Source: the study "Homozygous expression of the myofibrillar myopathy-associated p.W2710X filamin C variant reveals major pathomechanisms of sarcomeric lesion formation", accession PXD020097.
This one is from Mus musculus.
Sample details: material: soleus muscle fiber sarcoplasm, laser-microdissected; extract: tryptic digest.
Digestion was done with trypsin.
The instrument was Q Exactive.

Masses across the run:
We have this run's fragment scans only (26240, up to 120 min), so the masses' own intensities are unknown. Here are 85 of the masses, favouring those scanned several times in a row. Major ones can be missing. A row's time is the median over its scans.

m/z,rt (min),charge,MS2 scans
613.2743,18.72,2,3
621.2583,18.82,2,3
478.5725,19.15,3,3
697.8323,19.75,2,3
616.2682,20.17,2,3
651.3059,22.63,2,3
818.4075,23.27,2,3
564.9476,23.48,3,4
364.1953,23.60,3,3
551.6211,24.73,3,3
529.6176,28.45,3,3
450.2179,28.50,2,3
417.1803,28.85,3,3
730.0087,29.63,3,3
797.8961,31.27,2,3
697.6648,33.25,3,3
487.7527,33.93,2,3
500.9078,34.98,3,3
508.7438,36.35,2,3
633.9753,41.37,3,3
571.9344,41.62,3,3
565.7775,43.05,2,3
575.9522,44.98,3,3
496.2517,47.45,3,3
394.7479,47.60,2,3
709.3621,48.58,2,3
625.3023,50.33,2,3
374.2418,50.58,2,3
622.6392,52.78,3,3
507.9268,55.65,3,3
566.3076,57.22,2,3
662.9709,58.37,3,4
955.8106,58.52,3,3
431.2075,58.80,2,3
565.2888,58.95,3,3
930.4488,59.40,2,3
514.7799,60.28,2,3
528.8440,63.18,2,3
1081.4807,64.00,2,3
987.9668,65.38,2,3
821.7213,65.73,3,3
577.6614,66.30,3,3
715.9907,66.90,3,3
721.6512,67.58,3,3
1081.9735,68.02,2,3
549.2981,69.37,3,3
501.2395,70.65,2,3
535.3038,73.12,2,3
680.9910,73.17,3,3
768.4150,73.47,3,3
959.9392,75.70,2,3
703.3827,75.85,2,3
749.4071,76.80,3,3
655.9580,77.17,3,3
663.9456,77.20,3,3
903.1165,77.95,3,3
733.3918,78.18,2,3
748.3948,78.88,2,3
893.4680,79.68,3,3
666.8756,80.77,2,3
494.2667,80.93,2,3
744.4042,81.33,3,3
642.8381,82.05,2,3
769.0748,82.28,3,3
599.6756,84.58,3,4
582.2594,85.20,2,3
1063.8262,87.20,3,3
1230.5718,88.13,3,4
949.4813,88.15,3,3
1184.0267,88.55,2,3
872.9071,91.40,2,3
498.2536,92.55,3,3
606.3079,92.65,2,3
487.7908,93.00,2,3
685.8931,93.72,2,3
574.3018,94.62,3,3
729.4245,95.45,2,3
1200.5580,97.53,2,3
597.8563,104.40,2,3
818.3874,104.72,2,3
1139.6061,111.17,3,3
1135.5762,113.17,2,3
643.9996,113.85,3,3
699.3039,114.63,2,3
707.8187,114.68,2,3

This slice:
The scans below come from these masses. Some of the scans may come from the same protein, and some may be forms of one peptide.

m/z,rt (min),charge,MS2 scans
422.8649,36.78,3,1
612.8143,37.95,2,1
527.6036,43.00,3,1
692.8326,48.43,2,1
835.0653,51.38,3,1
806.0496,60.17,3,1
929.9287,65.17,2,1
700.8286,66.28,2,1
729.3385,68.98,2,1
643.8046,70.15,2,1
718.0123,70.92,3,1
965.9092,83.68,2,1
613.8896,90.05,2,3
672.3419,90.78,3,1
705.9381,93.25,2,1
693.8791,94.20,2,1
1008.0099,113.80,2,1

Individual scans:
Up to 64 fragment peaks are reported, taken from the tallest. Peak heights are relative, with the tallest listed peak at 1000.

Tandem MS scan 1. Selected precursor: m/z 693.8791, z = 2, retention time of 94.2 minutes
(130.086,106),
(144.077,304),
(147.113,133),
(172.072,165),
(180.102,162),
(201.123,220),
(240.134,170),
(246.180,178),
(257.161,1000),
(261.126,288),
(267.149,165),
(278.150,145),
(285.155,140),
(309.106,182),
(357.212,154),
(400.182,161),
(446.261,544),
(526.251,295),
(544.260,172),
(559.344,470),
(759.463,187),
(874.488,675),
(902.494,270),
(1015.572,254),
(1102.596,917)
Peaks accounted for: none
ID: no reliable match

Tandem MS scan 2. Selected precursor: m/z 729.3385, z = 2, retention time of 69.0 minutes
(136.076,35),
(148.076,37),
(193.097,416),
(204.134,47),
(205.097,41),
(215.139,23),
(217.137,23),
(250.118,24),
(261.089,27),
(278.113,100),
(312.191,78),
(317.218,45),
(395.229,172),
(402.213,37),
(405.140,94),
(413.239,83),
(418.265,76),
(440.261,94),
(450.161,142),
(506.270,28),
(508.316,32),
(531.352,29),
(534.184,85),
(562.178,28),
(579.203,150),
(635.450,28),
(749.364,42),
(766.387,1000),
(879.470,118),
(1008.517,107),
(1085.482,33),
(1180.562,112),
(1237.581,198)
Peaks accounted for:
ion	m/z
imm(Y)	136.076
a_1	193.097
a_2	250.118
b_2	278.113
y_3-NH3	402.213
b_4	450.161
y_4	506.270
b_5	579.203
y_6-NH3	749.364
y_6	766.387
y_7	879.470
y_8	1008.517
y_10	1180.562
y_11	1237.581
ID: (+57.02)-YGGDEIPYSPFR
Certainty: 70%

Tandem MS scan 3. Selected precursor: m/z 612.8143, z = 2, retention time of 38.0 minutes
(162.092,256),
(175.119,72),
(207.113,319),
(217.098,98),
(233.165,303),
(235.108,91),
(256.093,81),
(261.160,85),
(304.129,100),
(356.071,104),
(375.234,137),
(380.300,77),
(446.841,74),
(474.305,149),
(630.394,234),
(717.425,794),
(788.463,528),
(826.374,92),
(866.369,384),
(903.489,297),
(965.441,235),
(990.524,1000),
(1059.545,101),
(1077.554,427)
Peaks accounted for:
ion	m/z
y_1	175.119
a_2	207.113
b_2-H2O	217.098
b_2	235.108
b_3-H2O	304.129
y_3	375.234
y_4	474.305
y_5	630.394
y_6	717.425
y_7	788.463
y_8	903.489
y_9	990.524
y_10-H2O	1059.545
y_10	1077.554
ID: FSSDASK(+27.99)VVTR
Certainty: 90%

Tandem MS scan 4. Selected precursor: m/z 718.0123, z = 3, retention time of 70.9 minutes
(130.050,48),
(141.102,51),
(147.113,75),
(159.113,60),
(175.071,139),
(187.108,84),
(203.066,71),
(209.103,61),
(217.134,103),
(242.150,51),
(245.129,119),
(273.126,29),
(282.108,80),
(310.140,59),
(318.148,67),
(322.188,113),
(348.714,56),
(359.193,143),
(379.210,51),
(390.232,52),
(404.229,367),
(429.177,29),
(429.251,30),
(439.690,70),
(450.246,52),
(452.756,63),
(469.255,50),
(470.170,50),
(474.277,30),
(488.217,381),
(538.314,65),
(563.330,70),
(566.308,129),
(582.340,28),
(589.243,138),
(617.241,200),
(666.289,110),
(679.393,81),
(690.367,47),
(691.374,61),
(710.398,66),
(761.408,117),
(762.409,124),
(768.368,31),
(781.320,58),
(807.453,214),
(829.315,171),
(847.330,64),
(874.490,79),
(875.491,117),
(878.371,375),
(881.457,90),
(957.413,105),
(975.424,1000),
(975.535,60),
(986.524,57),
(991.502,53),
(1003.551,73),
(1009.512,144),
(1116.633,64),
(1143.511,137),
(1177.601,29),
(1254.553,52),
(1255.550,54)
Peaks accounted for:
ion	m/z
y_1	147.113
a_2	175.071
b_2	203.066
internal AH	209.103
internal PF-CO	217.134
internal IQ	242.150
internal PF	245.129
b_3-H2O	282.108
internal PPD	310.140
internal IAH	322.188
y_3	359.193
internal HIQ	379.210
b_4-H2O	429.177
internal PFIA	429.251
y_7 2+	439.690
internal AHIQ	450.246
internal FIAH	469.255
internal PPDC(+57.02)	470.170
y_8 2+	488.217
internal PFIAH	566.308
internal PPDC(+57.02)F	617.241
y_5	666.289
internal PFIAHI	679.393
b_7	768.368
y_6	781.320
y_7	878.371
b_8	881.457
y_8-H2O	957.413
y_8	975.424
b_9-H2O	991.502
b_9	1009.512
y_10	1143.511
b_11	1177.601
y_11-NH3	1254.553
y_11-NH3 isotope	1255.550
ID: DSPFIAHIQPAPPDC(+57.02)FPDK
Certainty: 99%
Apparently also in the isolation window: SVMLQIAATELEK (2+), giving b_2 187.108, b_3 318.148, y_6 690.367, y_7 761.408, y_8 874.490

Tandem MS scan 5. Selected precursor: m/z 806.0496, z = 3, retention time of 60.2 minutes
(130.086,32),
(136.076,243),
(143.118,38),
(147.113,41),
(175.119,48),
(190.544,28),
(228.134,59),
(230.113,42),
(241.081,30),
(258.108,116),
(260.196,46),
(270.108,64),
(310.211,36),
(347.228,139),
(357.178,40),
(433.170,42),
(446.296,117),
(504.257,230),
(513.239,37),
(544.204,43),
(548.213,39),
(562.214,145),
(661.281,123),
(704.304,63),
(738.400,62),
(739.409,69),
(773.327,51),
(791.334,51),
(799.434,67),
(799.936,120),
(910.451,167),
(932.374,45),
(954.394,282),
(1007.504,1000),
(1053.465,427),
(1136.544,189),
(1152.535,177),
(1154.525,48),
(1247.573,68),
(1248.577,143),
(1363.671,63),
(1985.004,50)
Peaks accounted for:
ion	m/z
y_1-NH3	130.086
imm(Y)	136.076
y_1	147.113
internal VQ	228.134
internal QE-CO	230.113
internal QE	258.108
y_2	260.196
internal PGD	270.108
y_3	347.228
internal VQE	357.178
internal PGDY	433.170
y_4	446.296
y_9 2+	504.257
b_5	548.213
internal PGDYE	562.214
internal PGDYEV	661.281
b_7	704.304
y_6	738.400
b_8-H2O	773.327
b_8	791.334
y_8	910.451
b_9	954.394
y_9	1007.504
b_10	1053.465
y_10	1136.544
b_11	1152.535
y_11-NH3	1247.573
y_12	1363.671
ID: KDGSC(+57.02)GVSYVVQEPGDYEVSIK
Certainty: 99%

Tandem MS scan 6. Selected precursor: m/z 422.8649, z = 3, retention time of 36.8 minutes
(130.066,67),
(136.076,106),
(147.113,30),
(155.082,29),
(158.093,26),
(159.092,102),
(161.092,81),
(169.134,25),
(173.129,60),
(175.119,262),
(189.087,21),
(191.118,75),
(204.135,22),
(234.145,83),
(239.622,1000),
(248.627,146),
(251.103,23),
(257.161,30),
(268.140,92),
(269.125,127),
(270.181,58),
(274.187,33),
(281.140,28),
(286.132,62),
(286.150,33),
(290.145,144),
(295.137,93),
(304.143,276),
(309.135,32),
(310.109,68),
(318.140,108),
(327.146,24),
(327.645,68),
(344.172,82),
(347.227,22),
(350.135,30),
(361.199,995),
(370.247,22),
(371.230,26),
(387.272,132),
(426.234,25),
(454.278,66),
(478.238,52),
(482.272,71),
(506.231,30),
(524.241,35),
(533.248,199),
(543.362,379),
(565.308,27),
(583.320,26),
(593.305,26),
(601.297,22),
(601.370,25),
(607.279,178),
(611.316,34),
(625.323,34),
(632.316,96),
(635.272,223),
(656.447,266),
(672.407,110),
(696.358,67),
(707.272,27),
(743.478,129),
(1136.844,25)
Peaks accounted for:
ion	m/z
y_1-NH3	158.093
imm(W)	159.092
y_1	175.119
b_5-H2O 2+	309.135
b_2	310.109
b_5 2+	318.140
y_2-NH3	344.172
y_2	361.199
a_4	478.238
internal RPVE	482.272
b_4	506.231
y_4	533.248
a_5	607.279
y_5	632.316
b_5	635.272
ID: ERPVEVGDWR with an aluminium ion in place of three protons (+23.958 Da); the site is not settled
Certainty: 90%

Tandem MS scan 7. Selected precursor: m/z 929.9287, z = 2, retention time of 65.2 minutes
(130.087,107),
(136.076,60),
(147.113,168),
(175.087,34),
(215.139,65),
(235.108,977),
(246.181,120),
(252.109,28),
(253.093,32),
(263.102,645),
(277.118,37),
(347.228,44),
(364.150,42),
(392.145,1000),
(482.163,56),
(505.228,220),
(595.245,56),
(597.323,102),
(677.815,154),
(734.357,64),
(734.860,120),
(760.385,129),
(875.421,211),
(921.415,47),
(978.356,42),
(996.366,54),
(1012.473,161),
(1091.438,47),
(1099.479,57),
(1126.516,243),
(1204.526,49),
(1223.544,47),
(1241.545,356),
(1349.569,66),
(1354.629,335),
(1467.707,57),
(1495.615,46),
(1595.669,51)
Peaks accounted for:
ion	m/z
y_1-NH3	130.087
imm(Y)	136.076
y_1	147.113
a_2	235.108
y_2	246.181
internal NH	252.109
internal HD	253.093
b_2	263.102
internal FE	277.118
y_3	347.228
a_3	364.150
b_3	392.145
internal DNHD	482.163
b_4	505.228
y_5	597.323
y_11 2+	677.815
y_12 2+	734.357
y_6	760.385
y_7	875.421
parent-NH3 2+	921.415
y_8	1012.473
b_9	1099.479
y_9	1126.516
y_10-H2O	1223.544
y_10	1241.545
b_11	1349.569
y_11	1354.629
y_12	1467.707
b_12-NH3	1495.615
b_13-H2O	1595.669
ID: DFEIIDNHDYSYTVK
Certainty: 99%

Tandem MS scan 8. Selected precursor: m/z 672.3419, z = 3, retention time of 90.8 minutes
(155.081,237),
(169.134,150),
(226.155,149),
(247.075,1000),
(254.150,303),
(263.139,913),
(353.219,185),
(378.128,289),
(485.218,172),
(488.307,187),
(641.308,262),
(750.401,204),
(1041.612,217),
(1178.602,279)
Peaks accounted for:
ion	m/z
internal PGV	254.150
internal PGVV	353.219
internal DFD	378.128
b_5	485.218
y_4	488.307
b_7	641.308
y_6	750.401
y_10	1178.602
ID: C(+57.02)APGVVGPVEADIDFDIIK
Certainty: 90%

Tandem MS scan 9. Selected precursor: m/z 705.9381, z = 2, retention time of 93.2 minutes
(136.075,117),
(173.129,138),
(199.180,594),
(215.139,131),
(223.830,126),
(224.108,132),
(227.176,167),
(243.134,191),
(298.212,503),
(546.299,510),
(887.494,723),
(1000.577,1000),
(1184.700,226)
Peaks accounted for:
ion	m/z
a_2	199.180
internal LE-CO	215.139
b_2	227.176
internal LE	243.134
b_3	298.212
y_4	546.299
y_7	887.494
y_8	1000.577
y_10	1184.700
ID: LIALLEVLSQK(+27.99)R
Certainty: 40%

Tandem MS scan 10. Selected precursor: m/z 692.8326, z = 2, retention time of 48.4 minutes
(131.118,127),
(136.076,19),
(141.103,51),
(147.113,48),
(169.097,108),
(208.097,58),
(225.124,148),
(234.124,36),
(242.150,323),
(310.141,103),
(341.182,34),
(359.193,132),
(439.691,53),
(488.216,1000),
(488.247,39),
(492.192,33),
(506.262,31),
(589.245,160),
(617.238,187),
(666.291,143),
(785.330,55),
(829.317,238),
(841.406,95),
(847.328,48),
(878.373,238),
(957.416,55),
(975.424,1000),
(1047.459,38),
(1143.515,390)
Compared with scan 4, this peptide measures about 767.36 Da lighter. Recurring here: scan 4's y_1, y_3, y_5, y_7, y_7 2+, y_8, y_8 2+ and y_10. Moved by the same mass: scan 4's b_9 to 242.150 (b_2 here).
Peaks accounted for:
ion	m/z
internal PA-CO	141.103
y_1	147.113
internal PA	169.097
b_2-NH3	225.124
b_2	242.150
internal PPD	310.141
y_3-H2O	341.182
y_3	359.193
y_7 2+	439.691
y_8 2+	488.216
y_4-H2O	488.247
y_4	506.262
internal PPDC(+57.02)F	617.238
y_5	666.291
y_7	878.373
y_8-H2O	957.416
y_8	975.424
y_10	1143.515
ID: IQPAPPDC(+57.02)FPDK
Certainty: 99%

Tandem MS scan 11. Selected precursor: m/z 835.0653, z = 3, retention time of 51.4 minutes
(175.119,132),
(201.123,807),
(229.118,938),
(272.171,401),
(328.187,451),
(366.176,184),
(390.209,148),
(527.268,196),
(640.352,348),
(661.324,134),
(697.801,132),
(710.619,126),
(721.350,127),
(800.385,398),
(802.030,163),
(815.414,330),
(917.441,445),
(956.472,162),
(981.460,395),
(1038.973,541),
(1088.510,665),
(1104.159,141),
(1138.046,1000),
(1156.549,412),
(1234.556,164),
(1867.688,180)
Peaks accounted for:
ion	m/z
y_1	175.119
a_2	201.123
b_2	229.118
b_3	328.187
y_3	390.209
y_4	527.268
y_5	640.352
y_6	800.385
b_8	956.472
y_15 2+	981.460
y_16 2+	1038.973
y_17 2+	1088.510
y_18 2+	1138.046
y_9	1156.549
b_10	1234.556
ID: VEVVDEERYDIEAK(+27.99)C(+57.02)LHNTR
Certainty: 90%

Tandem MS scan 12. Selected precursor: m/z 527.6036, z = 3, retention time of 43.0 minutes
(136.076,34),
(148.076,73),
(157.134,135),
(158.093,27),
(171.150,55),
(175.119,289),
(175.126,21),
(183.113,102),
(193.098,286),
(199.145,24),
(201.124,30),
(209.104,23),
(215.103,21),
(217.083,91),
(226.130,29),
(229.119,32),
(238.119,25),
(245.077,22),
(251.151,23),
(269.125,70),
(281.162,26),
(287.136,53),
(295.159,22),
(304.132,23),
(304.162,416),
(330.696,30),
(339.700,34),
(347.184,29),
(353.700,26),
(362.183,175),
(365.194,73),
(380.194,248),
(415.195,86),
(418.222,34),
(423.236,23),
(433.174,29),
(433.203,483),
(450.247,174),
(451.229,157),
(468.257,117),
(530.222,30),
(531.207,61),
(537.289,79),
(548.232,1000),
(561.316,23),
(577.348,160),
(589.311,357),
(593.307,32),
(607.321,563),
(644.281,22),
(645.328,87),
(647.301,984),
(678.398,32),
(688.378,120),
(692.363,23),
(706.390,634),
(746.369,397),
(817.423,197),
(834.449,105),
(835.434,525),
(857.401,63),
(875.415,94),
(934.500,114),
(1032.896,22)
Peaks accounted for:
ion	m/z
y_1-NH3	158.093
internal VV-CO	171.150
y_1	175.119
internal VV	199.145
internal VE-CO	201.124
internal HA	209.104
internal VD	215.103
internal DE-CO	217.083
internal VE	229.119
internal DE	245.077
internal LH	251.151
y_2-NH3	287.136
b_5-H2O 2+	295.159
y_2	304.162
b_6 2+	353.700
b_3-H2O	362.183
internal HAK(+27.99)	365.194
b_3	380.194
y_3-H2O	415.195
b_7 2+	418.222
a_4	423.236
y_3	433.203
b_4	451.229
y_4-H2O	530.222
y_4-NH3	531.207
y_4	548.232
b_5-H2O	589.311
b_5	607.321
y_5	647.301
a_6	678.398
b_6-H2O	688.378
b_6	706.390
y_6	746.369
b_7-H2O	817.423
b_7	835.434
y_7-H2O	857.401
y_7	875.415
b_8	934.500
ID: ELHAK(+27.99)VEVVDEER
Certainty: 90%

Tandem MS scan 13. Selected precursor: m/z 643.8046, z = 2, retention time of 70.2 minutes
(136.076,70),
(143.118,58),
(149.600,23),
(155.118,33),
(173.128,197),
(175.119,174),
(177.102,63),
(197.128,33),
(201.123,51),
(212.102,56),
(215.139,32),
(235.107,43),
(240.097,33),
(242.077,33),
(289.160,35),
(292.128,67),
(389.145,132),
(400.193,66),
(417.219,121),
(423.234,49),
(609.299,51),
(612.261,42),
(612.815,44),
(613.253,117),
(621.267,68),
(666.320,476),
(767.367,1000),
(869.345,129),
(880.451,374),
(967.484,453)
Peaks accounted for: none
ID: no peptide assigned

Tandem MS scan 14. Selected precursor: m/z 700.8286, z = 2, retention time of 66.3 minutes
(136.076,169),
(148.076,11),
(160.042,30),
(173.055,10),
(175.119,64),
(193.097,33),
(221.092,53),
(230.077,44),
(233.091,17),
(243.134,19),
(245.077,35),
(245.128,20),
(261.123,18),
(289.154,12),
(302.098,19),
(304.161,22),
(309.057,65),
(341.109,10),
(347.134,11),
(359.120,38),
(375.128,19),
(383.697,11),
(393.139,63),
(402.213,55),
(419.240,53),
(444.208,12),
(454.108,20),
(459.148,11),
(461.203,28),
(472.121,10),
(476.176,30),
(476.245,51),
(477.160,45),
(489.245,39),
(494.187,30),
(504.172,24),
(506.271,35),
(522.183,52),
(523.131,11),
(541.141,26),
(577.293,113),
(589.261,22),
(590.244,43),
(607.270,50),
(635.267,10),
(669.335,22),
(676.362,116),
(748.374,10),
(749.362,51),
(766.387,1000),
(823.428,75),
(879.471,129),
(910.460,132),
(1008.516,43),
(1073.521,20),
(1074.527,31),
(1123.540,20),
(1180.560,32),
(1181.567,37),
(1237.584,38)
Peaks accounted for:
ion	m/z
imm(Y)	136.076
internal GD	173.055
y_1	175.119
a_2	193.097
b_2	221.092
internal GGD	230.077
internal EI	243.134
internal DE	245.077
internal PF	245.128
internal PY	261.123
internal GDE	302.098
internal GGDE	359.120
b_4-H2O	375.128
y_6 2+	383.697
b_4	393.139
y_3-NH3	402.213
y_3	419.240
y_4-NH3	489.245
a_5	494.187
b_5-H2O	504.172
y_4	506.271
b_5	522.183
a_6	607.270
b_6	635.267
y_5	669.335
y_6-H2O	748.374
y_6-NH3	749.362
y_6	766.387
y_7	879.471
y_8	1008.516
y_9	1123.540
y_10	1180.560
y_10 isotope	1181.567
y_11	1237.584
ID: YGGDEIPYSPFR
Certainty: 99%

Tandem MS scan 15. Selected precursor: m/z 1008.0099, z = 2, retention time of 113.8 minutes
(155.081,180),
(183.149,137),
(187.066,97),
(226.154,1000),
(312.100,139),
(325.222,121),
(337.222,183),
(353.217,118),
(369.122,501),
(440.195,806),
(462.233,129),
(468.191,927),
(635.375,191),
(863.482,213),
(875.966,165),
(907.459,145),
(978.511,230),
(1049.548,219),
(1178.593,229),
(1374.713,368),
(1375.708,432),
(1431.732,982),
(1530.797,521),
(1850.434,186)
Peaks accounted for:
ion	m/z
internal PGVV	353.217
y_5	635.375
y_7	863.482
y_8	978.511
y_9	1049.548
y_10	1178.593
y_12	1374.713
y_12 isotope	1375.708
y_13	1431.732
y_14	1530.797
ID: C(+57.02)APGVVGPVEADIDFDIIK
Certainty: 90%

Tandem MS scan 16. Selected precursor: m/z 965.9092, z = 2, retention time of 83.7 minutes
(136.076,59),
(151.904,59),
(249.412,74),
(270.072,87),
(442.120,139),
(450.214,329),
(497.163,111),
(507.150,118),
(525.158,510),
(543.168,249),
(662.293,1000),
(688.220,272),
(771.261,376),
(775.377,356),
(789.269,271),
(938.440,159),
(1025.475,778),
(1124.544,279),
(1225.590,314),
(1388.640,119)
Peaks accounted for:
ion	m/z
imm(Y)	136.076
b_3	270.072
b_5	442.120
y_4	450.214
b_6-H2O	525.158
b_6	543.168
y_6	662.293
b_7-H2O	688.220
y_7	775.377
b_8-H2O	789.269
y_8	938.440
y_9	1025.475
y_10	1124.544
y_11	1225.590
y_12	1388.640
ID: DN(-17.03)GDGTYTVSYLPDMSGR
Certainty: 70%

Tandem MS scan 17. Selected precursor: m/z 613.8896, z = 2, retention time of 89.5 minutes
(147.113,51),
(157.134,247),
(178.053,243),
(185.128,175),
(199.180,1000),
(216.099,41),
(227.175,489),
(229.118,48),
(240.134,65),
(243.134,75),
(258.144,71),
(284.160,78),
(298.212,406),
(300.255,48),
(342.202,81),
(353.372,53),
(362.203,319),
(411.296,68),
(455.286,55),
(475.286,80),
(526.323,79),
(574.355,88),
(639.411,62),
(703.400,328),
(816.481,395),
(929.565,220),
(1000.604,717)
Peaks accounted for:
ion	m/z
y_1	147.113
internal IA-CO	157.134
internal IA	185.128
a_2	199.180
internal SQ	216.099
b_2	227.175
internal EV	229.118
internal LE	243.134
y_2-NH3	258.144
b_3	298.212
internal LEV	342.202
y_3	362.203
b_4	411.296
internal LLEV	455.286
y_4	475.286
y_5	574.355
y_6	703.400
y_7	816.481
y_8	929.565
y_9	1000.604
ID: LIALLEVLSQK
Certainty: 99%

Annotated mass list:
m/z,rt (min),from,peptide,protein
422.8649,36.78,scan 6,ERPVEVGDWR with an aluminium ion in place of three protons (+23.958 Da); the site is not settled,Tnni1
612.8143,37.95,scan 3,FSSDASK(+27.99)VVTR,Flnc
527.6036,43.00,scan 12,ELHAK(+27.99)VEVVDEER,Tnni1
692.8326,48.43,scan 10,IQPAPPDC(+57.02)FPDK,Flnc
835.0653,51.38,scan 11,VEVVDEERYDIEAK(+27.99)C(+57.02)LHNTR,Tnni1
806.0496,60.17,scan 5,KDGSC(+57.02)GVSYVVQEPGDYEVSIK,Flnc
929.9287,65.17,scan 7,DFEIIDNHDYSYTVK,Flnc
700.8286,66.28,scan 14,YGGDEIPYSPFR,Flnc
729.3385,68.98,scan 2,(+57.02)-YGGDEIPYSPFR (uncertain),"Flnc, if the peptide is right"
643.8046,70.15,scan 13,unknown,-
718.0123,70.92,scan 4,DSPFIAHIQPAPPDC(+57.02)FPDK,Flnc
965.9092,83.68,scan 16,DN(-17.03)GDGTYTVSYLPDMSGR (uncertain),"Flnc, if the peptide is right"
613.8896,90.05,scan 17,LIALLEVLSQK,Flnc (or a close relative)
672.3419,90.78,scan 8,C(+57.02)APGVVGPVEADIDFDIIK,Flnc
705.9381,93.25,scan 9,LIALLEVLSQK(+27.99)R (only a guess),"Flnc (or a close relative), if the peptide is right"
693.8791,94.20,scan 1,unknown,-
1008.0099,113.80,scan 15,C(+57.02)APGVVGPVEADIDFDIIK,Flnc

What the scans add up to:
- Scans 3, 4, 5, 7, 8, 10, 14, 15 and 17: 8 peptides of Filamin-C (Flnc, Q8VHX6). These scans cover residues 71-81, 652-670, 806-824, 918-932, 1617-1628, 2366-2387 and 2632-2642 of its 2726 residues. 1 of the peptides could also come from a close relative. Scans 2, 9 and 16 may belong here too.
- Scans 6, 11 and 12: 3 peptides of Troponin I, slow skeletal muscle (Tnni1, Q9WUZ5). These scans cover residues 68-92 and 153-162 of its 187 residues.